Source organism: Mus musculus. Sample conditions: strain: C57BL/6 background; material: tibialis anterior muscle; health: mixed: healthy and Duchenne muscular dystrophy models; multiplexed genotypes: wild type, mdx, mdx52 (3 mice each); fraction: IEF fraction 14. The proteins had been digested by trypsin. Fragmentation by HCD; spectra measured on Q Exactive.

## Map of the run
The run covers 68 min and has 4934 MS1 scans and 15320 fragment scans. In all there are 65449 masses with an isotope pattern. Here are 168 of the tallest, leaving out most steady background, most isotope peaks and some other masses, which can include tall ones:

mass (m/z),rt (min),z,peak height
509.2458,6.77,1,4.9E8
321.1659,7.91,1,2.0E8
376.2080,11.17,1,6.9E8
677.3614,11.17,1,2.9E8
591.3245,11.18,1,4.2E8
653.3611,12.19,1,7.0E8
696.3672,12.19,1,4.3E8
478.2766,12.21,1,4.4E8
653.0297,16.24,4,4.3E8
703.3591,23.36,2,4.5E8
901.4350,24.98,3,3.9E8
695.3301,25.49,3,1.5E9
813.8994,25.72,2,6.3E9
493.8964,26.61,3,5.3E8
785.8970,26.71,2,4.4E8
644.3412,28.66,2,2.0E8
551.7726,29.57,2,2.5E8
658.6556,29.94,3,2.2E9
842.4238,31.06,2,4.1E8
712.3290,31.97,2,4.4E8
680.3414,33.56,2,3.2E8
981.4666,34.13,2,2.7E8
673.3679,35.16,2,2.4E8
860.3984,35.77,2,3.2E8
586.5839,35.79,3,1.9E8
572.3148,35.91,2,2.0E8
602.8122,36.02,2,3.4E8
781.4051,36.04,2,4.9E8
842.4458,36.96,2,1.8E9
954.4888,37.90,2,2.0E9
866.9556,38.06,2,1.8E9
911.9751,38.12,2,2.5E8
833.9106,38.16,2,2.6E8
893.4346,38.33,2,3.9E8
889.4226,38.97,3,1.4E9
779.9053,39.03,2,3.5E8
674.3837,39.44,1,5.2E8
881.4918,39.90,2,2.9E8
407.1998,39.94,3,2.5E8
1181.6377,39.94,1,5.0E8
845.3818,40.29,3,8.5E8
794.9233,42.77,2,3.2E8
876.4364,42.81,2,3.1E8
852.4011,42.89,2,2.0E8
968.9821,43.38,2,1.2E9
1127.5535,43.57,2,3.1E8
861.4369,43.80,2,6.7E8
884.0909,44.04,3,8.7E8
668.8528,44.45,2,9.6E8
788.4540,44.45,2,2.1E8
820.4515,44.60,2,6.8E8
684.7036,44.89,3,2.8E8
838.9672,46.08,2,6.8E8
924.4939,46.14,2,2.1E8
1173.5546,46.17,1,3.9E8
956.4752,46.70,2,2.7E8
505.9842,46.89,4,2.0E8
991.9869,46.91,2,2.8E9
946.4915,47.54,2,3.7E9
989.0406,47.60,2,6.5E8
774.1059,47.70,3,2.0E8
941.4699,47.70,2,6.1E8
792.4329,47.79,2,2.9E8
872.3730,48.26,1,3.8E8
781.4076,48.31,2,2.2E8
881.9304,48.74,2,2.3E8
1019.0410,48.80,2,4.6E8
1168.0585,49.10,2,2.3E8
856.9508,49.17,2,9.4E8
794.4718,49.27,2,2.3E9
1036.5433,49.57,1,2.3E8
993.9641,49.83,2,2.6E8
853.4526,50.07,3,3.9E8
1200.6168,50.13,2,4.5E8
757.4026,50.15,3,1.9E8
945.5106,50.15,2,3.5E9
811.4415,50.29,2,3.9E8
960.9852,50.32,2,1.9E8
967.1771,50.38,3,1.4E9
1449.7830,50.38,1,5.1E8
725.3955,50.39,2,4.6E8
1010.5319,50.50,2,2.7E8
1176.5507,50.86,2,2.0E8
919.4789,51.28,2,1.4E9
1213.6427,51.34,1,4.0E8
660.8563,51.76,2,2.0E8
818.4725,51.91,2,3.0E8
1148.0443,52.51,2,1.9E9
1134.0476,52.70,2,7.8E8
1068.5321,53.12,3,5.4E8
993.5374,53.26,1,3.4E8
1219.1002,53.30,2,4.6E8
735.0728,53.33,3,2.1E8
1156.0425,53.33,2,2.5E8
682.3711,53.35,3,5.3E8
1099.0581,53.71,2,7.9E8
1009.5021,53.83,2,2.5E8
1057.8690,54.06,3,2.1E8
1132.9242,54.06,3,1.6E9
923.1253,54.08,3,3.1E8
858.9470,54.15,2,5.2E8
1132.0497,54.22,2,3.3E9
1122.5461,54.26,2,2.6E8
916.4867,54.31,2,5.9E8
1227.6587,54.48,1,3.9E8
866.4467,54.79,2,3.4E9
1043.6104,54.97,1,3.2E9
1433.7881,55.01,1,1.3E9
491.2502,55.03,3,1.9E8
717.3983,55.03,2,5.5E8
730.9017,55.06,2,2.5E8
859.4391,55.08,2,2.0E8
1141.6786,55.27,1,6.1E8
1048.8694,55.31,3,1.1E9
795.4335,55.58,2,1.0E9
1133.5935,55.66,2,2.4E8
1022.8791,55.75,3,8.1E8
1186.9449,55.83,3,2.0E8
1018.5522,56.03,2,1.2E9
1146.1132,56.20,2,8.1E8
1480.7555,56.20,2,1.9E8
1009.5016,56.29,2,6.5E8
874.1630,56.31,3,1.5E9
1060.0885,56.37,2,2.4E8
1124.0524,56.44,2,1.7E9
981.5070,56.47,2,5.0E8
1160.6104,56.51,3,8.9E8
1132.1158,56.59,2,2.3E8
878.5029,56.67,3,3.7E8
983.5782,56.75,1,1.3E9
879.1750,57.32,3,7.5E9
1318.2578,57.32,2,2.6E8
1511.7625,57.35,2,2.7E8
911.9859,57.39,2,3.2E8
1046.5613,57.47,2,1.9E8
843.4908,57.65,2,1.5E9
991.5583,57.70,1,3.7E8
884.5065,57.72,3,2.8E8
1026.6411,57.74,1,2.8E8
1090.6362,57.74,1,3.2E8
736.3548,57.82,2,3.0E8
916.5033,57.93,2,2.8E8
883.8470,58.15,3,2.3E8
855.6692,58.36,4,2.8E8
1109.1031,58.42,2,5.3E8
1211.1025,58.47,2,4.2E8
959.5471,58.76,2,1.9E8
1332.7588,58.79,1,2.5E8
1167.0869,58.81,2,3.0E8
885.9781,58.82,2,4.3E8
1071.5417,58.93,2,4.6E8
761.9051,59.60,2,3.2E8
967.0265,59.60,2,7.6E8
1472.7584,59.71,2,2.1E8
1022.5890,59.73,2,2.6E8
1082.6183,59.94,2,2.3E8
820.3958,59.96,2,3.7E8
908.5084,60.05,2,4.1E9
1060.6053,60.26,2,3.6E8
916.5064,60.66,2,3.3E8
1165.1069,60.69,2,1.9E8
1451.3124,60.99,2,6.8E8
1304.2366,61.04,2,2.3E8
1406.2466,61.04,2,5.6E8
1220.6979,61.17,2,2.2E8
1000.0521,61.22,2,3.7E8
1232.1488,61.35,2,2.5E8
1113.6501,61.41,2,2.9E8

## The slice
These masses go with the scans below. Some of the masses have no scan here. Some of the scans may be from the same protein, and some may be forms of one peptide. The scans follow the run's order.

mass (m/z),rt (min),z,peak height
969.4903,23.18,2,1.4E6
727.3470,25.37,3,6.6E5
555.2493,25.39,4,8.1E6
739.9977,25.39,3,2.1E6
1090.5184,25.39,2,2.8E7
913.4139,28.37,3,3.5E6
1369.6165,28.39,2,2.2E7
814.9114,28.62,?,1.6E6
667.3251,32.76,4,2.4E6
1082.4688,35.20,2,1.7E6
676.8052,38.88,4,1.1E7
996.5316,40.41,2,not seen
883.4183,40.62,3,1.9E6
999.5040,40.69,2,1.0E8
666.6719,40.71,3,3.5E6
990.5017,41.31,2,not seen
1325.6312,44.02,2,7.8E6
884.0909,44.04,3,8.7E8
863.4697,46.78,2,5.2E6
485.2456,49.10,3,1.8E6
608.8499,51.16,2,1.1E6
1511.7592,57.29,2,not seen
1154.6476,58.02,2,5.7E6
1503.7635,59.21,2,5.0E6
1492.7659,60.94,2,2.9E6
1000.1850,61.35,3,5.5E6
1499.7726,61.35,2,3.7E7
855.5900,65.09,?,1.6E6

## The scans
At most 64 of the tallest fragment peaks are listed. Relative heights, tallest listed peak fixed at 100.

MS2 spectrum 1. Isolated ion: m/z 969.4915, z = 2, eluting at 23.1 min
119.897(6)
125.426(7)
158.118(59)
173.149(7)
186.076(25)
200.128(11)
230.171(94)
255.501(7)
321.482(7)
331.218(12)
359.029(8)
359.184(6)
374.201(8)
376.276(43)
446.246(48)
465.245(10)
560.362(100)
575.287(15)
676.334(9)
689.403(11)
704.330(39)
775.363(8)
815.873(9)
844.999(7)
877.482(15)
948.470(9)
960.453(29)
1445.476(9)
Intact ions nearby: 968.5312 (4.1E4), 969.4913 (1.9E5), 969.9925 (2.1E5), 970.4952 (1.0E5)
Identified fragments: 376.28 (y1) | 560.36 (y3) | 689.40 (y4) | 877.48 (y6) | 331.22 (b1) | 446.25 (b2) | 575.29 (b3) | 704.33 (b4) | 775.36 (b5) | 960.45 (b7) | 676.33 (a4) | 230.17 (whole tag)
First choice: [TMT6plex]-TDEEAGQTSTEPSK[TMT6plex] (99%)
From: Protein zer-1 homolog (Zer1, Q80ZJ6)

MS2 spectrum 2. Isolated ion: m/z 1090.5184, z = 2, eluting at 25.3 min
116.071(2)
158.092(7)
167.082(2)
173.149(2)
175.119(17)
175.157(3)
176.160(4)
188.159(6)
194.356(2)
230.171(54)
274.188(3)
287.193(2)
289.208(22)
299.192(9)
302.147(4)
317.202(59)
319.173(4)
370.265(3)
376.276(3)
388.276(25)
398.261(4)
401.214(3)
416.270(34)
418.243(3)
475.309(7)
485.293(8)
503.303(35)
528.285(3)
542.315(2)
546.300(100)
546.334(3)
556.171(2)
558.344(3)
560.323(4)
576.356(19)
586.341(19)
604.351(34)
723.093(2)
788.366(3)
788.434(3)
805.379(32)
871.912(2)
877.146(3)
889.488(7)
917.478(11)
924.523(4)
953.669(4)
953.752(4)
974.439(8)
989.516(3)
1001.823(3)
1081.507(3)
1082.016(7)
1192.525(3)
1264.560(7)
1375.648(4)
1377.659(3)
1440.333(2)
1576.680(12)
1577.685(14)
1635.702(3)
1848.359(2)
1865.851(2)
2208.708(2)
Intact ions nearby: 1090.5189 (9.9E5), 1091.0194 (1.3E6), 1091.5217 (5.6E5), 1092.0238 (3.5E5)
Identified fragments: 175.12 (y1) | 319.17 (y3) | 418.24 (y4) | 546.30 (y6) | 805.38 (y9) | 1192.53 (y13) | 1576.68 (y17) | 317.20 (b1) | 416.27 (b2) | 503.30 (b3) | 604.35 (b4) | 788.43 (b6) | 917.48 (b7) | 1375.65 (b12) | 158.09 (y1-NH3) | 302.15 (y3-NH3) | 401.21 (y4-NH3) | 528.29 (y6-H2O) | 398.26 (b2-H2O) | 485.29 (b3-H2O) | 586.34 (b4-H2O) | 289.21 (a1) | 388.28 (a2) | 475.31 (a3) | 576.36 (a4) | 889.49 (a7) | 1081.51 (precursor-H2O^2+) | 230.17 (whole tag) | 1577.69 (y17 13C)
First choice: [TMT6plex]-SVSTPSEAGSQDSGDGAVGSR (99%)
From: Cytoplasmic dynein 1 intermediate chain 2 (Dync1i2, O88487)

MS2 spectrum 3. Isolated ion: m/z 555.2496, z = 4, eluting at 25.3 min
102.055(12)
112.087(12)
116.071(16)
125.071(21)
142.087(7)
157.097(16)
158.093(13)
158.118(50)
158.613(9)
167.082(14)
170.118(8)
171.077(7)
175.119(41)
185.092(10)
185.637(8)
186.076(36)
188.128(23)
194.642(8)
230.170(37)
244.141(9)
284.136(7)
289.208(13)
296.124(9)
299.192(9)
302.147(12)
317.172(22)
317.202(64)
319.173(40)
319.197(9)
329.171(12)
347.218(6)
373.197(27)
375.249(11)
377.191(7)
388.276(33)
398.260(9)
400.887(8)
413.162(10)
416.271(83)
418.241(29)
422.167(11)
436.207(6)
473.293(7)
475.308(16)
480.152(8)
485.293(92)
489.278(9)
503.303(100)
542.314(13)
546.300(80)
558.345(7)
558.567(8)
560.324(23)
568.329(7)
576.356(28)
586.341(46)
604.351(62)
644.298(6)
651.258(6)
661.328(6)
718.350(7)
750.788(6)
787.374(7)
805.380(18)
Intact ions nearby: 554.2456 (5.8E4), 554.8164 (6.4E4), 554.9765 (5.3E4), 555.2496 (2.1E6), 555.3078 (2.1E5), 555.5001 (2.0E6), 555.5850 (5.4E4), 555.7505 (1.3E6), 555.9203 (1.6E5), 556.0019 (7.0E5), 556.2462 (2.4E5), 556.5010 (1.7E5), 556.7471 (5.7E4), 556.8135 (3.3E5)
Relative to scan 2, the neutral mass is about 37.95 Da heavier. Recurring here: scan 2's b2, b3, b4, y1, y3, y4, y6 and y9.
Identified fragments: 175.12 (y1) | 319.17 (y3) | 418.24 (y4) | 489.28 (y5) | 546.30 (y6) | 661.33 (y7) | 718.35 (y8) | 805.38 (y9) | 651.26 (y14^2+) | 317.20 (b1) | 416.27 (b2) | 503.30 (b3) | 604.35 (b4) | 158.09 (y1-NH3) | 244.14 (y2-H2O) | 302.15 (y3-NH3) | 644.30 (y7-NH3) | 787.37 (y9-H2O) | 398.26 (b2-H2O) | 485.29 (b3-H2O) | 586.34 (b4-H2O) | 289.21 (a1) | 388.28 (a2) | 475.31 (a3) | 576.36 (a4) | 157.10 (int VG) | 167.08 (int PS-H2O) | 185.09 (int PS) | 102.06 (Imm-E) | 112.09 (Imm-R-NH3) | 230.17 (whole tag)
First choice: [TMT6plex]-SVSTPSEAGSQDSGDGAVGSR with a calcium ion in place of two protons (+37.947 Da); the site is not settled (90%)
From: Cytoplasmic dynein 1 intermediate chain 2 (Dync1i2, O88487)

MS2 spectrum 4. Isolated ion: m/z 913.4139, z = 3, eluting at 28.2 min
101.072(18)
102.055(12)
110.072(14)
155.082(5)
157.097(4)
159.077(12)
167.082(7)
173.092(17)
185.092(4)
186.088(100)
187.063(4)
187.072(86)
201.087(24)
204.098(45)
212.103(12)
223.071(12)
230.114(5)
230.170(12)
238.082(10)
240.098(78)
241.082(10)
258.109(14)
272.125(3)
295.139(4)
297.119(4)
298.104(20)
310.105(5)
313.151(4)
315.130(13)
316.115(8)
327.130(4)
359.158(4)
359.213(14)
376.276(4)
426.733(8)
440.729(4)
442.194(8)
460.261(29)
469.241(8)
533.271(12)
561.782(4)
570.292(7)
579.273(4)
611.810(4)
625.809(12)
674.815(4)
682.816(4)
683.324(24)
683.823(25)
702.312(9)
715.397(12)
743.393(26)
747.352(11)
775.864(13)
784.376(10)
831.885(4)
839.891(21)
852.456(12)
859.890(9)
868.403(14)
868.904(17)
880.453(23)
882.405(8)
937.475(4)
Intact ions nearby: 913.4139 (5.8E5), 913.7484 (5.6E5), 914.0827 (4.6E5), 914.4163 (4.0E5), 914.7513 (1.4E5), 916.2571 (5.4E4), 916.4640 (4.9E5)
Identified fragments: 204.10 (y2) | 359.21 (b1) | 460.26 (b2) | 743.39 (b4) | 880.45 (b5) | 440.73 (b5^2+) | 937.48 (b6) | 469.24 (b6^2+) | 533.27 (b7^2+) | 561.78 (b8^2+) | 625.81 (b9^2+) | 683.32 (b10^2+) | 747.35 (b11^2+) | 775.86 (b12^2+) | 839.89 (b13^2+) | 868.40 (b14^2+) | 186.09 (y2-H2O) | 187.07 (y2-NH3) | 315.13 (y3-H2O) | 316.12 (y3-NH3) | 674.82 (b10-NH3^2+) | 859.89 (b14-NH3^2+) | 715.40 (a4) | 852.46 (a5) | 155.08 (int GP) | 157.10 (int PS-CO) | 159.08 (int SA) | 167.08 (int PS-H2O) | 173.09 (int AE-CO) | 185.09 (int PS) | 201.09 (int AE) | 212.10 (int SAA-H2O) | 230.11 (int SAA) | 240.10 (int QE-H2O) | 258.11 (int QE) | 272.13 (int AAE) | 295.14 (int PSQ-H2O) | 313.15 (int PSQ) | 359.16 (int ESAA) | 442.19 (int PSQE) | 101.07 (Imm-Q) | 102.06 (Imm-E) | 110.07 (Imm-H) | 230.17 (whole tag) | 683.82 (b10^2+ 13C) | 868.90 (b14^2+ 13C)
First choice: [TMT6plex]-ETPWHGQGQDQGQGPSQESAAEQG (99%)
From: Synaptophysin-like protein 2 (Sypl2, O89104)

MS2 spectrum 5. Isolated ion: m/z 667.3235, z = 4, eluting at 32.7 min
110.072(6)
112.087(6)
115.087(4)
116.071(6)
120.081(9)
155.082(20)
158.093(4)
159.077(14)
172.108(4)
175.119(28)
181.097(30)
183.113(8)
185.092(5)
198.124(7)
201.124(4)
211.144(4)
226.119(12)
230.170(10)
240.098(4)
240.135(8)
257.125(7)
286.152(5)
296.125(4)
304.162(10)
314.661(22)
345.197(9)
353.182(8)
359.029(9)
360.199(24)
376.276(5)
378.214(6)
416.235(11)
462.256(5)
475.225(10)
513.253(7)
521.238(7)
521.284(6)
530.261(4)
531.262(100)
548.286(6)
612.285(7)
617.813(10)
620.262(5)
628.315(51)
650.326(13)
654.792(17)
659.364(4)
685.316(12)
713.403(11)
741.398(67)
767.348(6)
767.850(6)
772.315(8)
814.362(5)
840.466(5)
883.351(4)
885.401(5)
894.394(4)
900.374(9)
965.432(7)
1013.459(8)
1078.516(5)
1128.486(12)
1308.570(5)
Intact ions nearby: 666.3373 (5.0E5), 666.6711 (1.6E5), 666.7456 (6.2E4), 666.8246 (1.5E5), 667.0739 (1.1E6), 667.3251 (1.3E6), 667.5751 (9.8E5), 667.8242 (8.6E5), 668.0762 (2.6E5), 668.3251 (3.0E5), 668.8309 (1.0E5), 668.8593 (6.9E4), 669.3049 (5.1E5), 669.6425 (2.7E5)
Identified fragments: 175.12 (y1) | 360.20 (y3) | 475.23 (y4) | 612.29 (y5) | 772.32 (y6) | 900.37 (y7) | 1013.46 (y8) | 1128.49 (y9) | 345.20 (b1) | 416.24 (b2) | 531.26 (b3) | 628.32 (b4) | 741.40 (b5) | 840.47 (b6) | 158.09 (y1-NH3) | 883.35 (y7-NH3) | 1308.57 (y11-CH4SO) | 513.25 (b3-H2O) | 713.40 (a5) | 155.08 (int PG) | 159.08 (int TG) | 183.11 (int VT-H2O) | 201.12 (int VT) | 211.14 (int PL) | 226.12 (int GAP) | 110.07 (Imm-H) | 112.09 (Imm-R-NH3) | 230.17 (whole tag)
First choice: [TMT6plex]-DADPLVTGAPGAPM[Oxidation]DLQC[Carbamidomethyl]HDANR (90%)
From: Myomesin 2 (Myom2, Q14BI5)

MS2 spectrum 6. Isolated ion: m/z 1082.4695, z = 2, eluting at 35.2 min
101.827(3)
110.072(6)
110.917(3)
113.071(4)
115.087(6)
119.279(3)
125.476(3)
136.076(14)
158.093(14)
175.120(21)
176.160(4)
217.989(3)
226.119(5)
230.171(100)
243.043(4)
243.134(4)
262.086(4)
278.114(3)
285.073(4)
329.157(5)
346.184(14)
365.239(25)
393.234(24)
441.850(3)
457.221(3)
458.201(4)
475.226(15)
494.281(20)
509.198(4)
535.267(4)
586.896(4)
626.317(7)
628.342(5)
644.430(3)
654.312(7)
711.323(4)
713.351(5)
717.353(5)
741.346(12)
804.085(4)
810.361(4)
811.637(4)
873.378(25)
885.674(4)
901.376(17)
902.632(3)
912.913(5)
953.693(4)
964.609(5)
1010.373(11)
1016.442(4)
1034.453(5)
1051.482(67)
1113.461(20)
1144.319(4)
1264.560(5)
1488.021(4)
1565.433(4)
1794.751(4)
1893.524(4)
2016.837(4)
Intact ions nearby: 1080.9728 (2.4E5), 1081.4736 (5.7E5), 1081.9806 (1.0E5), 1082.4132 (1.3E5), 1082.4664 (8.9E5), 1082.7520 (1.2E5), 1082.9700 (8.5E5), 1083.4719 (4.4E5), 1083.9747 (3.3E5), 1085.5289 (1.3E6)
Identified fragments: 175.12 (y1) | 346.18 (y3) | 475.23 (y4) | 717.35 (y6) | 1051.48 (y9) | 393.23 (b1) | 494.28 (b2) | 654.31 (b3) | 741.35 (b4) | 901.38 (b5) | 1113.46 (b7) | 158.09 (y1-NH3) | 329.16 (y3-NH3) | 457.22 (y4-H2O) | 458.20 (y4-NH3) | 1034.45 (y9-NH3) | 365.24 (a1) | 626.32 (a3) | 713.35 (a4) | 873.38 (a5) | 243.13 (int LE) | 262.09 (int TC[Carbamidomethyl]) | 278.11 (int YN) | 136.08 (Imm-Y) | 230.17 (whole tag)
First choice: [TMT6plex]-YTC[Carbamidomethyl]SC[Carbamidomethyl]PN[Deamidated]GYNLEENGR (90%)
From: Very low-density lipoprotein receptor (Vldlr, P98156)

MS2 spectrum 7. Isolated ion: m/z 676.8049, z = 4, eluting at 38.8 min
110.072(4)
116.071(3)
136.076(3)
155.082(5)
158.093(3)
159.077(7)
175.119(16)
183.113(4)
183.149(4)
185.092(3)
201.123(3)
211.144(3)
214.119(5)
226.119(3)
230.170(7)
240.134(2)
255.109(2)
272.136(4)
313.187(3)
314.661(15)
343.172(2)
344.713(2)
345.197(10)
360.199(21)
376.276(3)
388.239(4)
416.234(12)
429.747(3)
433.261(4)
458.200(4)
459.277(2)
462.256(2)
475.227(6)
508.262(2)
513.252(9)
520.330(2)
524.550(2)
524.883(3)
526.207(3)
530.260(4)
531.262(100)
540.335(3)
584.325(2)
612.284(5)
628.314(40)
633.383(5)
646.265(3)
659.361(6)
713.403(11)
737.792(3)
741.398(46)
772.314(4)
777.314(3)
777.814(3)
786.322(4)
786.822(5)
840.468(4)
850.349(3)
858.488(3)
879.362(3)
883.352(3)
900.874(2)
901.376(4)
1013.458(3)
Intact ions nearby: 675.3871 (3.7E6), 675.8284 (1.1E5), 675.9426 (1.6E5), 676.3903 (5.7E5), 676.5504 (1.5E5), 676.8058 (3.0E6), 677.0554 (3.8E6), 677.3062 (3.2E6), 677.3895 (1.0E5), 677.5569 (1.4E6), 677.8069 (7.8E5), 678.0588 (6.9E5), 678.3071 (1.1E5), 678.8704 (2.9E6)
Identified fragments: 175.12 (y1) | 360.20 (y3) | 475.23 (y4) | 612.28 (y5) | 772.31 (y6) | 1013.46 (y8) | 345.20 (b1) | 416.23 (b2) | 531.26 (b3) | 628.31 (b4) | 741.40 (b5) | 840.47 (b6) | 158.09 (y1-NH3) | 272.14 (y2-NH3) | 343.17 (y3-NH3) | 458.20 (y4-NH3) | 883.35 (y7-NH3) | 513.25 (b3-H2O) | 388.24 (a2) | 713.40 (a5) | 155.08 (int PG) | 159.08 (int TG) | 183.11 (int VT-H2O) | 183.15 (int PL-CO) | 201.12 (int VT) | 211.14 (int PL) | 226.12 (int GAP) | 110.07 (Imm-H) | 230.17 (whole tag)
First choice: [TMT6plex]-DADPLVTGAPGAPM[Oxidation]DLQC[Carbamidomethyl]HDANR with a calcium ion in place of two protons (+37.947 Da); the site is not settled (45%) or [TMT6plex]-DADPLVTGAP[Oxidation]GAPMDLQC[Carbamidomethyl]HDANR with a calcium ion in place of two protons (+37.947 Da) (unlocalised) (40%)
These differ only in where the modification sits.
From: Myomesin 2 (Myom2, Q14BI5)

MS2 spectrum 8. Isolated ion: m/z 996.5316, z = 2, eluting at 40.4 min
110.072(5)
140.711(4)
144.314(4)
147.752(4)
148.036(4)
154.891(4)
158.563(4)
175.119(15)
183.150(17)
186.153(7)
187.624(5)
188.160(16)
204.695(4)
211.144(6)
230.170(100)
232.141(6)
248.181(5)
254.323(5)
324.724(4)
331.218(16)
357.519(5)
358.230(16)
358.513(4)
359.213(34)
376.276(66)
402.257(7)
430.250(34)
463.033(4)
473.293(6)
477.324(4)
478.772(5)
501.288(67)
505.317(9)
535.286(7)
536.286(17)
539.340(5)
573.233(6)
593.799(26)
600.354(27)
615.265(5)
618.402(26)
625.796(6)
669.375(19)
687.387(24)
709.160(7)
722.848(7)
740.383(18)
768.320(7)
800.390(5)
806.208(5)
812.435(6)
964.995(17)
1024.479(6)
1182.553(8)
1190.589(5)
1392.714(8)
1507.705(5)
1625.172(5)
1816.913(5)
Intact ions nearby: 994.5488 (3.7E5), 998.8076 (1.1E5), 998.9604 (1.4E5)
Identified fragments: 376.28 (y1) | 505.32 (y2) | 618.40 (y3) | 1392.71 (y10) | 359.21 (b1) | 430.25 (b2) | 501.29 (b3) | 600.35 (b4) | 687.39 (b5) | 669.38 (b5-H2O) | 331.22 (a1) | 402.26 (a2) | 473.29 (a3) | 230.17 (whole tag)
First choice: [TMT6plex]-EAAVSVQEESDLEK[TMT6plex] (99%)
From: Cytoplasmic dynein 1 intermediate chain 2 (Dync1i2, O88487)

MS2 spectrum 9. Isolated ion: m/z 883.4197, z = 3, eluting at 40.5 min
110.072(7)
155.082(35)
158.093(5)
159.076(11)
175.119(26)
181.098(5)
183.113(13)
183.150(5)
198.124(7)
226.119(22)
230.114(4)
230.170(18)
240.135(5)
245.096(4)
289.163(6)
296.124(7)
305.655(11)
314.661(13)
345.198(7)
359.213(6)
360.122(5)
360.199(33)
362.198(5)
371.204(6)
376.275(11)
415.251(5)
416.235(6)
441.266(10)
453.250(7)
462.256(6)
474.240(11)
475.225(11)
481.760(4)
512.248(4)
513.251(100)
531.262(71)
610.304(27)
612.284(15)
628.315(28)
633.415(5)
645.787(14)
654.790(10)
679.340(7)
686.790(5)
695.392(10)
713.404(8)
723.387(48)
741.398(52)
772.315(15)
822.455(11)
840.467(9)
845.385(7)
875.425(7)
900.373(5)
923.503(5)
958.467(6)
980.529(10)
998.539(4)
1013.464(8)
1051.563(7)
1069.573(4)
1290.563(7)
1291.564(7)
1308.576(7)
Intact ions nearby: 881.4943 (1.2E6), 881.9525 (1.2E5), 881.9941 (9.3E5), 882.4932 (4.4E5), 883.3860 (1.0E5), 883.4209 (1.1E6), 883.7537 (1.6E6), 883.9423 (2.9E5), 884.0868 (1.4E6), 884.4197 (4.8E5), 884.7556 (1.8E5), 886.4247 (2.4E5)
Identified fragments: nothing assigned
First choice: unassigned

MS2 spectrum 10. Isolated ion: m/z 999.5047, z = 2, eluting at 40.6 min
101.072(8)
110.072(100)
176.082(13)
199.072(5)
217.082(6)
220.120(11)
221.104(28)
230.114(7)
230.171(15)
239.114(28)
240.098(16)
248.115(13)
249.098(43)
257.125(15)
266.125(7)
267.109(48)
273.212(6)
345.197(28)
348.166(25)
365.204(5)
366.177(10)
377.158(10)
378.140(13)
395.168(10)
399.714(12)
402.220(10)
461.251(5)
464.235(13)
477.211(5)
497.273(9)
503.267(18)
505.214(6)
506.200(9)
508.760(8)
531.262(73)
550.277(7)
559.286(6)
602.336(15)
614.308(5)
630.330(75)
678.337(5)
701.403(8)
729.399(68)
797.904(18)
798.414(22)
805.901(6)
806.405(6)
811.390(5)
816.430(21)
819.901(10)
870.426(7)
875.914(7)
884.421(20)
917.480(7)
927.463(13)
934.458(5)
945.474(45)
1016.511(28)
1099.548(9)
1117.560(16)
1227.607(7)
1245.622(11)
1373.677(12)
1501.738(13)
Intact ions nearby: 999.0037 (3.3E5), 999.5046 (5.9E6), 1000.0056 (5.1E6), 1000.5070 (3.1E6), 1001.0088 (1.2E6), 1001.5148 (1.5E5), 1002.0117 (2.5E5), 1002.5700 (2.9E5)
Identified fragments: 497.27 (y4) | 345.20 (b1) | 402.22 (b2) | 531.26 (b3) | 630.33 (b4) | 729.40 (b5) | 816.43 (b6) | 945.47 (b7) | 1016.51 (b8) | 1117.56 (b9) | 1245.62 (b10) | 1373.68 (b11) | 1501.74 (b12) | 819.90 (b13^2+) | 884.42 (b14^2+) | 798.41 (b6-H2O) | 927.46 (b7-H2O) | 1099.55 (b9-H2O) | 1227.61 (b10-H2O) | 811.39 (b13-NH3^2+) | 875.91 (b14-NH3^2+) | 503.27 (a3) | 602.34 (a4) | 701.40 (a5) | 917.48 (a7) | 199.07 (int SE-H2O) | 217.08 (int SE) | 230.11 (int TQ) | 239.11 (int HE-CO) | 249.10 (int HE-H2O) | 257.13 (int QQ) | 266.13 (int QH) | 267.11 (int HE) | 348.17 (int HEV-H2O) | 366.18 (int HEV) | 377.16 (int QHE-H2O) | 395.17 (int QHE) | 101.07 (Imm-Q) | 110.07 (Imm-H) | 230.17 (whole tag)
First choice: [TMT6plex]-DGEVVSEATQQQHEVL (99%)
From: Desmin (Des, P31001)

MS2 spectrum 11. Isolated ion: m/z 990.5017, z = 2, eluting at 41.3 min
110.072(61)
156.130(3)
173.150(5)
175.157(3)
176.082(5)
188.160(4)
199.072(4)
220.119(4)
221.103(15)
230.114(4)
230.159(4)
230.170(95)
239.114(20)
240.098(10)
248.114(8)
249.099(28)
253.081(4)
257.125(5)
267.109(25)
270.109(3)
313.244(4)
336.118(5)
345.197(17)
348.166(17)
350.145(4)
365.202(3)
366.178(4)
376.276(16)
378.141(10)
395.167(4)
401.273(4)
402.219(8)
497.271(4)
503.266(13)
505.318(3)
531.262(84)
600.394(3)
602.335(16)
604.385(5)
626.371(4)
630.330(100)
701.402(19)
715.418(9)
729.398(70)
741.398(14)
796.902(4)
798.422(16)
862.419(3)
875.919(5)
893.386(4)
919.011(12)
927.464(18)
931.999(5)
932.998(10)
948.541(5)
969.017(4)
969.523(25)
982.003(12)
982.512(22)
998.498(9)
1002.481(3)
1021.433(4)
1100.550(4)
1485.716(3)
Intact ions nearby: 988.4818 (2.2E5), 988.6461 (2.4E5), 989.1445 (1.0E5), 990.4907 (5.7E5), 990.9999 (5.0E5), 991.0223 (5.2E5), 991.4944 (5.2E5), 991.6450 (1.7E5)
Compared with scan 10, this peptide measures about 18.01 Da lighter. Recurring here: scan 10's b1, b2, b3, b4, b5 and y4. Moved by the same mass: that scan's b6 to 798.42, b7 to 927.46, b8 to 998.50.
Identified fragments: 497.27 (y4) | 345.20 (b1) | 402.22 (b2) | 531.26 (b3) | 630.33 (b4) | 729.40 (b5) | 798.42 (b6) | 927.46 (b7) | 998.50 (b8) | 503.27 (a3) | 602.34 (a4) | 701.40 (a5) | 199.07 (int S[Dehydrated]E) | 230.11 (int TQ) | 239.11 (int HE-CO) | 249.10 (int HE-H2O) | 257.13 (int QQ) | 267.11 (int HE) | 270.11 (int S[Dehydrated]EA) | 348.17 (int HEV-H2O) | 366.18 (int HEV) | 395.17 (int QHE) | 110.07 (Imm-H) | 230.17 (whole tag)
First choice: [TMT6plex]-DGEVVS[Dehydrated]EATQQQHEVL (80%) or [TMT6plex]-DGEVVSE[Dehydrated]ATQQQHEVL (10%)
These differ only in where the modification sits.
From: Desmin (Des, P31001)

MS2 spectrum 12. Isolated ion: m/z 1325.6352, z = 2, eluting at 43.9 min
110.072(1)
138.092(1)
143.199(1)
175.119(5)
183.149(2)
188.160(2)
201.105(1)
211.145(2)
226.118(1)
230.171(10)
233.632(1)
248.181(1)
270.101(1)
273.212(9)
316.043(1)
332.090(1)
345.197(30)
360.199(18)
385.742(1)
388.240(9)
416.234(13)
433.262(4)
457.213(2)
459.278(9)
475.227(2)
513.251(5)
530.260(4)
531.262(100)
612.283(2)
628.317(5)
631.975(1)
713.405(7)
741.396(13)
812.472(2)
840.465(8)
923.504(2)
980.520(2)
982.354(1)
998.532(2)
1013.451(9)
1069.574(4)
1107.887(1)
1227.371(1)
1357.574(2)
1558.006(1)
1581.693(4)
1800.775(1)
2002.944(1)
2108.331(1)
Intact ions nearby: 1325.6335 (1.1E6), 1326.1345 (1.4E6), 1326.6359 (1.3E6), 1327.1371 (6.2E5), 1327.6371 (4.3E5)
Relative to scan 5, this peptide measures about 16.01 Da lighter. Shared peaks include that scan's b4, b5, b6, y1, y3, y4, y5 and y8.
Identified fragments: 175.12 (y1) | 360.20 (y3) | 475.23 (y4) | 612.28 (y5) | 1013.45 (y8) | 1581.69 (y14) | 345.20 (b1) | 416.23 (b2) | 531.26 (b3) | 628.32 (b4) | 741.40 (b5) | 840.47 (b6) | 998.53 (b8) | 1069.57 (b9) | 457.21 (y4-H2O) | 513.25 (b3-H2O) | 923.50 (b7-H2O) | 980.52 (b8-H2O) | 388.24 (a2) | 713.41 (a5) | 812.47 (a6) | 183.15 (int PL-CO) | 211.15 (int PL) | 226.12 (int GAP) | 110.07 (Imm-H) | 230.17 (whole tag)
First choice: [TMT6plex]-DADPLVTGAPGAPMDLQC[Carbamidomethyl]HDANR (99%)
From: Myomesin 2 (Myom2, Q14BI5)

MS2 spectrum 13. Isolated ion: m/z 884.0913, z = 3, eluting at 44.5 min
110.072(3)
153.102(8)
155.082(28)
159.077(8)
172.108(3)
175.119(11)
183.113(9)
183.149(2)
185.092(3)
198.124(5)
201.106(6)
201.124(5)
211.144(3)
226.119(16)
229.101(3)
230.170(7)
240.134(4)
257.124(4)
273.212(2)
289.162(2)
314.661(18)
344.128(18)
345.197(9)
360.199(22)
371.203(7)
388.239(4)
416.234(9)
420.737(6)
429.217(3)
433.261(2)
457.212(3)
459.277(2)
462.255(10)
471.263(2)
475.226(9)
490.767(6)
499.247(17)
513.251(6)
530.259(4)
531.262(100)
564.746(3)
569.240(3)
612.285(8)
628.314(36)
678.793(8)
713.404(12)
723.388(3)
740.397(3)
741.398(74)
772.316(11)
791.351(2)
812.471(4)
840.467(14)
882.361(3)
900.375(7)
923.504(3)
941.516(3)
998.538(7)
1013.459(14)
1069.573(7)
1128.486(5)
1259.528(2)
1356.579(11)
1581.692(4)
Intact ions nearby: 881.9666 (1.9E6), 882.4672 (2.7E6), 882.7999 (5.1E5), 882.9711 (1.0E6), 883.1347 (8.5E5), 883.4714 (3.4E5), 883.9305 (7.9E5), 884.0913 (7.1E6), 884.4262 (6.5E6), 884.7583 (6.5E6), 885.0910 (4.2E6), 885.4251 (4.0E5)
The same neutral mass as scan 12, in a different charge state. Shared peaks include that scan's b8, b9, y1, y3, y4, y5, y8 and y14.
Identified fragments: 175.12 (y1) | 289.16 (y2) | 360.20 (y3) | 475.23 (y4) | 612.29 (y5) | 772.32 (y6) | 900.38 (y7) | 1013.46 (y8) | 1128.49 (y9) | 564.75 (y9^2+) | 1259.53 (y10) | 1356.58 (y11) | 678.79 (y11^2+) | 1581.69 (y14) | 791.35 (y14^2+) | 345.20 (b1) | 416.23 (b2) | 531.26 (b3) | 628.31 (b4) | 741.40 (b5) | 840.47 (b6) | 941.52 (b7) | 998.54 (b8) | 1069.57 (b9) | 457.21 (y4-H2O) | 882.36 (y7-H2O) | 513.25 (b3-H2O) | 723.39 (b5-H2O) | 923.50 (b7-H2O) | 388.24 (a2) | 713.40 (a5) | 812.47 (a6) | 155.08 (int PG) | 159.08 (int TG) | 183.11 (int VT-H2O) | 183.15 (int PL-CO) | 201.11 (int PM-CO) | 201.12 (int VT) | 211.14 (int PL) | 226.12 (int GAP) | 229.10 (int PM) | 344.13 (int PMD) | 569.24 (int PGAPMD) | 110.07 (Imm-H) | 230.17 (whole tag)
First choice: [TMT6plex]-DADPLVTGAPGAPMDLQC[Carbamidomethyl]HDANR (99%)
From: Myomesin 2 (Myom2, Q14BI5)

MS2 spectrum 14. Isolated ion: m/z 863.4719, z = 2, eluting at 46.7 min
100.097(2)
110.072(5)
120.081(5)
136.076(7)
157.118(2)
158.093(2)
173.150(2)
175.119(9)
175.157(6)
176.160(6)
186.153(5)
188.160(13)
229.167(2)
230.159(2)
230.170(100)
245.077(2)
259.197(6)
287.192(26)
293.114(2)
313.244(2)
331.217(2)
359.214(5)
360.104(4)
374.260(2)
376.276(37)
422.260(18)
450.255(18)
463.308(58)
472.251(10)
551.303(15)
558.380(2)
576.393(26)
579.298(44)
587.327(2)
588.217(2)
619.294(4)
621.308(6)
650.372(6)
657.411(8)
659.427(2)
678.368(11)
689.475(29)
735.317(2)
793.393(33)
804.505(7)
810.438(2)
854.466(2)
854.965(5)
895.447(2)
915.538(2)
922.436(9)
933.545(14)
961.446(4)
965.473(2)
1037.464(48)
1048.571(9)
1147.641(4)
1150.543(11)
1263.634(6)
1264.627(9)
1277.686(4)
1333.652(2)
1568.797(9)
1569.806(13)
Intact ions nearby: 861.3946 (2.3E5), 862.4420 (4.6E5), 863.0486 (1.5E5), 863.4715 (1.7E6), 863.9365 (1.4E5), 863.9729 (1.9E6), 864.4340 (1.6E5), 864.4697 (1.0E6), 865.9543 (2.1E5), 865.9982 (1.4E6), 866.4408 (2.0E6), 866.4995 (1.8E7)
Identified fragments: 376.28 (y1) | 463.31 (y2) | 576.39 (y3) | 689.48 (y4) | 804.51 (y5) | 933.55 (y6) | 1048.57 (y7) | 1147.64 (y8) | 287.19 (b1) | 450.26 (b2) | 579.30 (b3) | 678.37 (b4) | 793.39 (b5) | 922.44 (b6) | 1037.46 (b7) | 1150.54 (b8) | 1263.63 (b9) | 558.38 (y3-H2O) | 915.54 (y6-H2O) | 259.20 (a1) | 422.26 (a2) | 551.30 (a3) | 650.37 (a4) | 854.47 (precursor-H2O^2+) | 854.97 (precursor-NH3^2+) | 245.08 (int DE) | 293.11 (int YE) | 360.10 (int DED) | 136.08 (Imm-Y) | 230.17 (whole tag) | 1264.63 (b9 13C)
First choice: [TMT6plex]-GYEVDEDIISK[TMT6plex] (99%)
From: Torsin-1A (Tor1a, Q9ER39)

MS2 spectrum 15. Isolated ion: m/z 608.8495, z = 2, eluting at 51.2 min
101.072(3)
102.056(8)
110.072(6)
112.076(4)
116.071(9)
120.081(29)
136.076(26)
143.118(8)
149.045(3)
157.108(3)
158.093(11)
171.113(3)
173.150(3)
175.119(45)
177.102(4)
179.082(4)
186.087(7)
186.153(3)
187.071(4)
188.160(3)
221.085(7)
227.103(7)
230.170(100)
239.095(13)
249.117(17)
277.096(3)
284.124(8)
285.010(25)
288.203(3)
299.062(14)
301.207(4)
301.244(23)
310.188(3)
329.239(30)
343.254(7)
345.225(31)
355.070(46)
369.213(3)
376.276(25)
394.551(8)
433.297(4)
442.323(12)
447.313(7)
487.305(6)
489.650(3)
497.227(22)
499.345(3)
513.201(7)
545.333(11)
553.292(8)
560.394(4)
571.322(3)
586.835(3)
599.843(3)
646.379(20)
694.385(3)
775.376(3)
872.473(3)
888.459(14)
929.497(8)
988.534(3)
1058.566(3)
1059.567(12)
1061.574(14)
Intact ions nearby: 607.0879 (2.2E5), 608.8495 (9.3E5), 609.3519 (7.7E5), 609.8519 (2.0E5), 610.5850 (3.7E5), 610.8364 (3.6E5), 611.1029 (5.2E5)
Identified fragments: 175.12 (y1) | 288.20 (y2) | 345.23 (y3) | 571.32 (y5) | 775.38 (y7) | 888.46 (y8) | 329.24 (b1) | 442.32 (b2) | 545.33 (b3) | 646.38 (b4) | 872.47 (b6) | 929.50 (b7) | 157.11 (y1-H2O) | 158.09 (y1-NH3) | 301.24 (a1) | 599.84 (precursor-H2O^2+) | 284.12 (int PEG) | 102.06 (Imm-E) | 230.17 (whole tag)
First choice: [TMT6plex]-VLCTPEGIR (99%)
From: Myomesin 2 (Myom2, Q14BI5)

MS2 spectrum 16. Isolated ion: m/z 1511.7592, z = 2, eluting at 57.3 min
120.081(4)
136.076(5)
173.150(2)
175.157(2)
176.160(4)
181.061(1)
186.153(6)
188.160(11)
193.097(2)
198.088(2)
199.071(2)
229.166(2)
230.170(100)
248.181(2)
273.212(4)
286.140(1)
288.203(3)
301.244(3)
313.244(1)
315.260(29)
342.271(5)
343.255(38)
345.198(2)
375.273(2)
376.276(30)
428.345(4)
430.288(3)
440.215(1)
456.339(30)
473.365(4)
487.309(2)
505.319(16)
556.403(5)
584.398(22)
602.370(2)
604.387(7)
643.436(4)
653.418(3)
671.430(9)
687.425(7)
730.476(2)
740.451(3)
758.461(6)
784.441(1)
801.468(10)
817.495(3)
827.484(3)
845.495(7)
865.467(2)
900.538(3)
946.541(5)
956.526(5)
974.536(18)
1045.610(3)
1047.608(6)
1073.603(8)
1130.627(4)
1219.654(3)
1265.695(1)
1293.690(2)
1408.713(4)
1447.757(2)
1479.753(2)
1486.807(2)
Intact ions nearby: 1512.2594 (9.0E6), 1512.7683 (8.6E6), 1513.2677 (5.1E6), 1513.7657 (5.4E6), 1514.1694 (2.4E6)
Identified fragments: 376.28 (y1) | 505.32 (y2) | 604.39 (y3) | 865.47 (y5) | 343.26 (b1) | 456.34 (b2) | 584.40 (b3) | 671.43 (b4) | 758.46 (b5) | 845.50 (b6) | 974.54 (b7) | 1073.60 (b8) | 1130.63 (b9) | 1293.69 (b10) | 1408.71 (b11) | 1479.75 (b12) | 487.31 (y2-H2O) | 687.43 (y4-CH4SO) | 801.47 (y5-CH4SO) | 900.54 (y6-CH4SO) | 1047.61 (y7-CH4SO) | 1219.65 (y9-CH4SO) | 653.42 (b4-H2O) | 740.45 (b5-H2O) | 827.48 (b6-H2O) | 956.53 (b7-H2O) | 315.26 (a1) | 428.35 (a2) | 556.40 (a3) | 643.44 (a4) | 817.50 (a6) | 946.54 (a7) | 1045.61 (a8) | 1265.70 (a10) | 286.14 (int EVG) | 120.08 (Imm-F) | 136.08 (Imm-Y) | 230.17 (whole tag)
First choice: [TMT6plex]-ILQSSSEVGYDAM[Oxidation]LGDFVNM[Oxidation]VEK[TMT6plex] (99%)
From: 60 kDa heat shock protein, mitochondrial (Hspd1, P63038)

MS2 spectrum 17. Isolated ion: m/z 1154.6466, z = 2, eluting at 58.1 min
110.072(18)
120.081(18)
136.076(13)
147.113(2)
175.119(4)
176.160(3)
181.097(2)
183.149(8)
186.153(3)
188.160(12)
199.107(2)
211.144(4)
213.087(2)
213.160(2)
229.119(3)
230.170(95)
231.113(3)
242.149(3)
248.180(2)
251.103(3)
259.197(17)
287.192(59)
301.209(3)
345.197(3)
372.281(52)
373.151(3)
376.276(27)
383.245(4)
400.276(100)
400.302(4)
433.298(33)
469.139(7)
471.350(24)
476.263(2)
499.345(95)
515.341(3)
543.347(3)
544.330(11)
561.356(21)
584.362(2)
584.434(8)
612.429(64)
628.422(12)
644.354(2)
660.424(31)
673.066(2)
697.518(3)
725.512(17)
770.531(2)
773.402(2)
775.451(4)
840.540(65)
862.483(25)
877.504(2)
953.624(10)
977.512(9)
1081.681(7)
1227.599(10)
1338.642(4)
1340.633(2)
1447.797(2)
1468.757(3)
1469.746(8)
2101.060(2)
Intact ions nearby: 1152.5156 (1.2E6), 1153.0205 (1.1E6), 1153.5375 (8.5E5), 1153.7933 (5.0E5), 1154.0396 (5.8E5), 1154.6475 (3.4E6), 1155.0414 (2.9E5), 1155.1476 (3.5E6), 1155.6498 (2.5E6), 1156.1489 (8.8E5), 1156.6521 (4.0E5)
Identified fragments: 376.28 (y1) | 433.30 (y2) | 561.36 (y3) | 660.42 (y4) | 775.45 (y5) | 862.48 (y6) | 977.51 (y7) | 1227.60 (y9) | 1468.76 (y11) | 287.19 (b1) | 400.28 (b2) | 499.35 (b3) | 612.43 (b4) | 725.51 (b5) | 840.54 (b6) | 953.62 (b7) | 1081.68 (b8) | 543.35 (y3-H2O) | 544.33 (y3-NH3) | 1338.64 (y10-NH3) | 259.20 (a1) | 372.28 (a2) | 471.35 (a3) | 584.43 (a4) | 697.52 (a5) | 213.16 (int LV) | 229.12 (int LD) | 242.15 (int LQ) | 251.10 (int SY) | 136.08 (Imm-Y) | 230.17 (whole tag)
First choice: [TMT6plex]-GLVLLDLQSYDSDVQGK[TMT6plex] (99%)
From: Spermine synthase (Sms, P97355)

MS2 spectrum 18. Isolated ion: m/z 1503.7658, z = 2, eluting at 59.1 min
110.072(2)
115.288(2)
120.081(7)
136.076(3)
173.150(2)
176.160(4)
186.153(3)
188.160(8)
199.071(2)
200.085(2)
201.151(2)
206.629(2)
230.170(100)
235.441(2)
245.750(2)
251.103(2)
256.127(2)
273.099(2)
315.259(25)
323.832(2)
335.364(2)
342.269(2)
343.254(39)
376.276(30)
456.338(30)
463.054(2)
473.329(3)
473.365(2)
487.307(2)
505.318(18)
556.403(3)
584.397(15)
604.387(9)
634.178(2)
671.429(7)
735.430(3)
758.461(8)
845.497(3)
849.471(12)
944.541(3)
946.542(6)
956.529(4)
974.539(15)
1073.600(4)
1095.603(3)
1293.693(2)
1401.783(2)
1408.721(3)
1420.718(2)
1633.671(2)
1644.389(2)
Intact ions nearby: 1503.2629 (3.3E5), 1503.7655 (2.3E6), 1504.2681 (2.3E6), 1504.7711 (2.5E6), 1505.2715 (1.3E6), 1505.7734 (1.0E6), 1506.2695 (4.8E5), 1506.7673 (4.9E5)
Compared with scan 16, this peptide measures about 15.99 Da lighter. The peaks in common include scan 16's b6, b7, b8, b10, b11, y1, y2 and y3. Shifted by that mass: scan 16's y5 to 849.47.
Identified fragments: 376.28 (y1) | 505.32 (y2) | 604.39 (y3) | 735.43 (y4) | 849.47 (y5) | 1095.60 (y7) | 343.25 (b1) | 456.34 (b2) | 584.40 (b3) | 671.43 (b4) | 758.46 (b5) | 845.50 (b6) | 974.54 (b7) | 1073.60 (b8) | 1293.69 (b10) | 1408.72 (b11) | 487.31 (y2-H2O) | 956.53 (b7-H2O) | 315.26 (a1) | 556.40 (a3) | 946.54 (a7) | 120.08 (Imm-F) | 136.08 (Imm-Y) | 230.17 (whole tag)
First choice: [TMT6plex]-ILQSSSEVGYDAM[Oxidation]LGDFVNMVEK[TMT6plex] (99%)
From: 60 kDa heat shock protein, mitochondrial (Hspd1, P63038)

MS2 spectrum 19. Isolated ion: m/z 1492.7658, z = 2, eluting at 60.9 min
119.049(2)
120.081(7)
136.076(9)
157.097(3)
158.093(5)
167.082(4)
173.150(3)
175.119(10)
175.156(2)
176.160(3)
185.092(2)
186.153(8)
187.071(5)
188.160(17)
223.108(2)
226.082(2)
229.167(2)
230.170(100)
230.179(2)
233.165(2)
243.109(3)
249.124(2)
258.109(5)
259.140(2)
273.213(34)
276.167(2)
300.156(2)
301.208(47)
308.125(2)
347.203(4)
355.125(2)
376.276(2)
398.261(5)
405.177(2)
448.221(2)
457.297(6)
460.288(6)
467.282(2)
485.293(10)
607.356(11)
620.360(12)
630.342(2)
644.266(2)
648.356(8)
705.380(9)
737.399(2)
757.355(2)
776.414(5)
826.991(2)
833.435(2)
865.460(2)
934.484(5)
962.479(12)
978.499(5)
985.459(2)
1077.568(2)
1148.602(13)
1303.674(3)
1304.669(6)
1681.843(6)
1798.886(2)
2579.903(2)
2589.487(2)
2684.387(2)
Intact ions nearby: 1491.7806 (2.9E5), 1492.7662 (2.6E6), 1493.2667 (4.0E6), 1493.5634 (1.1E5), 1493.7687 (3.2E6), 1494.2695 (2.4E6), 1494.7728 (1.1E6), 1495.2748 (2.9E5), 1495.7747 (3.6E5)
Identified fragments: 175.12 (y1) | 276.17 (y2) | 347.20 (y3) | 460.29 (y4) | 607.36 (y5) | 978.50 (y8) | 1077.57 (y9) | 1148.60 (y10) | 1681.84 (y15) | 301.21 (b1) | 398.26 (b2) | 485.29 (b3) | 648.36 (b4) | 705.38 (b5) | 776.41 (b6) | 833.44 (b7) | 962.48 (b8) | 1303.67 (b11) | 158.09 (y1-NH3) | 259.14 (y2-NH3) | 467.28 (b3-H2O) | 630.34 (b4-H2O) | 273.21 (a1) | 457.30 (a3) | 620.36 (a4) | 934.48 (a8) | 157.10 (int PS-CO) | 167.08 (int PS-H2O) | 185.09 (int PS) | 187.07 (int GE) | 243.11 (int NQ) | 258.11 (int QE) | 300.16 (int GEL) | 308.13 (int SYG) | 405.18 (int QEF) | 120.08 (Imm-F) | 136.08 (Imm-Y) | 230.17 (whole tag)
First choice: [TMT6plex]-APSYGAGELLDFSLADAVNQEFLATR (99%)
From: Desmin (Des, P31001)

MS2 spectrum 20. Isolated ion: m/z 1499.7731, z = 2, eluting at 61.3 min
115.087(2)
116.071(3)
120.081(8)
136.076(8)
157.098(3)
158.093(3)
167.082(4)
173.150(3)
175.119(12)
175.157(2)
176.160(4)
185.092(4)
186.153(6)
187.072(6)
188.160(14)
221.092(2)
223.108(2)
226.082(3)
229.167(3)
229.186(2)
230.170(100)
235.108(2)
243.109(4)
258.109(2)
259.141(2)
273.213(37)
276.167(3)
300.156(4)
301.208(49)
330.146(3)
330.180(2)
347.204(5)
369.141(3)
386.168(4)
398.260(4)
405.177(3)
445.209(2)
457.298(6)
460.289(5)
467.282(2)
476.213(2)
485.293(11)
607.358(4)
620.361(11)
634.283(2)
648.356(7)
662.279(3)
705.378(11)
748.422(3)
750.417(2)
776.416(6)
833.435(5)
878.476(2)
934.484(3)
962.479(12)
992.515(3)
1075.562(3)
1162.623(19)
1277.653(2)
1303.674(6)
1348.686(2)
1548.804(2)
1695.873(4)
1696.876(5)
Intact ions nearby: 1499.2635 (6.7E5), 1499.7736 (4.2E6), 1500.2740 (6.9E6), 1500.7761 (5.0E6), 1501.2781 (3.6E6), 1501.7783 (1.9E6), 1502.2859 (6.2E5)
Relative to scan 19, this peptide measures about 14.01 Da heavier. Shared peaks include scan 19's b7, b8, b11, y1, y2, y3, y4 and y5. Moved by the same mass: that scan's y8 to 992.52, y10 to 1162.62, y15 to 1695.87.
Identified fragments: 175.12 (y1) | 276.17 (y2) | 347.20 (y3) | 460.29 (y4) | 607.36 (y5) | 750.42 (y6) | 878.48 (y7) | 992.52 (y8) | 1162.62 (y10) | 1277.65 (y11) | 1348.69 (y12) | 1548.80 (y14) | 1695.87 (y15) | 301.21 (b1) | 398.26 (b2) | 485.29 (b3) | 648.36 (b4) | 705.38 (b5) | 776.42 (b6) | 833.44 (b7) | 962.48 (b8) | 1075.56 (b9) | 1303.67 (b11) | 158.09 (y1-NH3) | 259.14 (y2-NH3) | 330.18 (y3-NH3) | 467.28 (b3-H2O) | 273.21 (a1) | 457.30 (a3) | 620.36 (a4) | 748.42 (a6) | 934.48 (a8) | 157.10 (int PS-CO) | 167.08 (int PS-H2O) | 185.09 (int PS) | 187.07 (int GE) | 221.09 (int YG) | 235.11 (int FS) | 243.11 (int NQ) | 258.11 (int AGE) | 300.16 (int GEL) | 386.17 (int NQE[Methyl]) | 405.18 (int PSYG) | 476.21 (int PSYGA) | 120.08 (Imm-F) | 136.08 (Imm-Y) | 230.17 (whole tag) | 1696.88 (y15 13C)
First choice: [TMT6plex]-APSYGAGELLDFSLADAVNQE[Methyl]FLATR (90%)
From: Desmin (Des, P31001)

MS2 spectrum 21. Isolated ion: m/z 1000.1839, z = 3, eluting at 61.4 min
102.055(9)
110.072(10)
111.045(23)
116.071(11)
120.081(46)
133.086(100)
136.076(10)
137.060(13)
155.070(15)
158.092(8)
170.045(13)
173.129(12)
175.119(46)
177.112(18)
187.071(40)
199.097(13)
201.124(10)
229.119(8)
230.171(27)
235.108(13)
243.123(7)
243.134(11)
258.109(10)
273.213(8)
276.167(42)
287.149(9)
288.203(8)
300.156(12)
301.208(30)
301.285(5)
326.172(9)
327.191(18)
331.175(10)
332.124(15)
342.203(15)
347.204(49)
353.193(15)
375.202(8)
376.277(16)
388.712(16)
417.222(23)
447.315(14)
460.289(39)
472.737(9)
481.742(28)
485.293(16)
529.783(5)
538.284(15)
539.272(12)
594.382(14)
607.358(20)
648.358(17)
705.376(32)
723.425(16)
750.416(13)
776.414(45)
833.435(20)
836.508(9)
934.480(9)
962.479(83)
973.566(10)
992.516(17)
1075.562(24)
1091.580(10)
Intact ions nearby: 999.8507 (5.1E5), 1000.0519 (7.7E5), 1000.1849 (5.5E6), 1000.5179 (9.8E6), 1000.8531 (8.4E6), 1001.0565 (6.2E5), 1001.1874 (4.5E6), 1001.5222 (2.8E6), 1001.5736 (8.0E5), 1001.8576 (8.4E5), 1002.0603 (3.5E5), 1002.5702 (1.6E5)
The same neutral mass as scan 20, in a different charge state and at about the same time. Shared peaks include scan 20's b9, y1, y2, y3, y4, y5, y6 and y8.
Identified fragments: 175.12 (y1) | 276.17 (y2) | 347.20 (y3) | 460.29 (y4) | 607.36 (y5) | 750.42 (y6) | 992.52 (y8) | 1091.58 (y9) | 301.21 (b1) | 485.29 (b3) | 648.36 (b4) | 705.38 (b5) | 776.41 (b6) | 833.44 (b7) | 962.48 (b8) | 1075.56 (b9) | 158.09 (y1-NH3) | 273.21 (a1) | 934.48 (a8) | 173.13 (int SL-CO) | 187.07 (int GE) | 201.12 (int SL) | 229.12 (int LD) | 235.11 (int FS) | 243.13 (int EL) | 258.11 (int AGE) | 300.16 (int GEL) | 342.20 (int LLD) | 102.06 (Imm-E) | 120.08 (Imm-F) | 136.08 (Imm-Y) | 230.17 (whole tag)
First choice: [TMT6plex]-APSYGAGELLDFSLADAVNQE[Methyl]FLATR (90%)
From: Desmin (Des, P31001)

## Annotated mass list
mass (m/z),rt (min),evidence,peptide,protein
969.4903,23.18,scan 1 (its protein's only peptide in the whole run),[TMT6plex]-TDEEAGQTSTEPSK[TMT6plex],Zer1 (rests on one peptide)
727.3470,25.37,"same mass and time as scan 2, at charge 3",[TMT6plex]-SVSTPSEAGSQDSGDGAVGSR,Dync1i2
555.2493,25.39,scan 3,[TMT6plex]-SVSTPSEAGSQDSGDGAVGSR with a calcium ion in place of two protons (+37.947 Da); the site is not settled,Dync1i2
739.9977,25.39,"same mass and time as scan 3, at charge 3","[TMT6plex]-SVSTPSEAGSQDSGDGAVGSR, carrying a calcium ion in place of two protons (+37.947 Da) at an undetermined site",Dync1i2
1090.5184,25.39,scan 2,[TMT6plex]-SVSTPSEAGSQDSGDGAVGSR,Dync1i2
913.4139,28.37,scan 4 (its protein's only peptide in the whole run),[TMT6plex]-ETPWHGQGQDQGQGPSQESAAEQG,Sypl2 (rests on one peptide)
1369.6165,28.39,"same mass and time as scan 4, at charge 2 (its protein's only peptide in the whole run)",[TMT6plex]-ETPWHGQGQDQGQGPSQESAAEQG,Sypl2 (rests on one peptide)
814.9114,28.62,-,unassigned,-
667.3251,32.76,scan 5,[TMT6plex]-DADPLVTGAPGAPM[Oxidation]DLQC[Carbamidomethyl]HDANR,Myom2
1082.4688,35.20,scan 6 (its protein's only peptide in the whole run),[TMT6plex]-YTC[Carbamidomethyl]SC[Carbamidomethyl]PN[Deamidated]GYNLEENGR,Vldlr (rests on one peptide)
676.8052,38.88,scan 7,[TMT6plex]-DADPLVTGAPGAPM[Oxidation]DLQC[Carbamidomethyl]HDANR + a calcium ion in place of two protons (+37.947 Da) (site open) (site uncertain),Myom2
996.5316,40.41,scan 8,[TMT6plex]-EAAVSVQEESDLEK[TMT6plex],Dync1i2
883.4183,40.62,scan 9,unassigned,-
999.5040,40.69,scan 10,[TMT6plex]-DGEVVSEATQQQHEVL,Des
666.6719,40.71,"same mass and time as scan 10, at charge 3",[TMT6plex]-DGEVVSEATQQQHEVL,Des
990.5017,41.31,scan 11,[TMT6plex]-DGEVVS[Dehydrated]EATQQQHEVL (site uncertain),Des
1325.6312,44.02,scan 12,[TMT6plex]-DADPLVTGAPGAPMDLQC[Carbamidomethyl]HDANR,Myom2
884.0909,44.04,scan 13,[TMT6plex]-DADPLVTGAPGAPMDLQC[Carbamidomethyl]HDANR,Myom2
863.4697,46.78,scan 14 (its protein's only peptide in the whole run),[TMT6plex]-GYEVDEDIISK[TMT6plex],Tor1a (rests on one peptide)
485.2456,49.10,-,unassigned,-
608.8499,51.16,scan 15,[TMT6plex]-VLCTPEGIR,Myom2
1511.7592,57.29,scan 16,[TMT6plex]-ILQSSSEVGYDAM[Oxidation]LGDFVNM[Oxidation]VEK[TMT6plex],Hspd1
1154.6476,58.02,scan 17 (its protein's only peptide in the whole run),[TMT6plex]-GLVLLDLQSYDSDVQGK[TMT6plex],Sms (rests on one peptide)
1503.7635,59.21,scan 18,[TMT6plex]-ILQSSSEVGYDAM[Oxidation]LGDFVNMVEK[TMT6plex],Hspd1
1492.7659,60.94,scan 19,[TMT6plex]-APSYGAGELLDFSLADAVNQEFLATR,Des
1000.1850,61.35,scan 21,[TMT6plex]-APSYGAGELLDFSLADAVNQE[Methyl]FLATR,Des
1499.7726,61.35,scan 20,[TMT6plex]-APSYGAGELLDFSLADAVNQE[Methyl]FLATR,Des
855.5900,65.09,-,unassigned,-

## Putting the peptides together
- Scans 2, 3 and 8: 2 peptides of Cytoplasmic dynein 1 intermediate chain 2 (Dync1i2, O88487). These scans cover residues 42-55 and 86-106 of its 612 residues.
- Scans 5, 7, 12, 13 and 15: 2 peptides of Myomesin 2 (Myom2, Q14BI5). These scans cover residues 374-396 and 1240-1248 of its 1463 residues.
- Scans 10, 11, 19, 20 and 21: 2 peptides of Desmin (Des, P31001). These scans cover residues 79-104 and 454-469 of its 469 residues.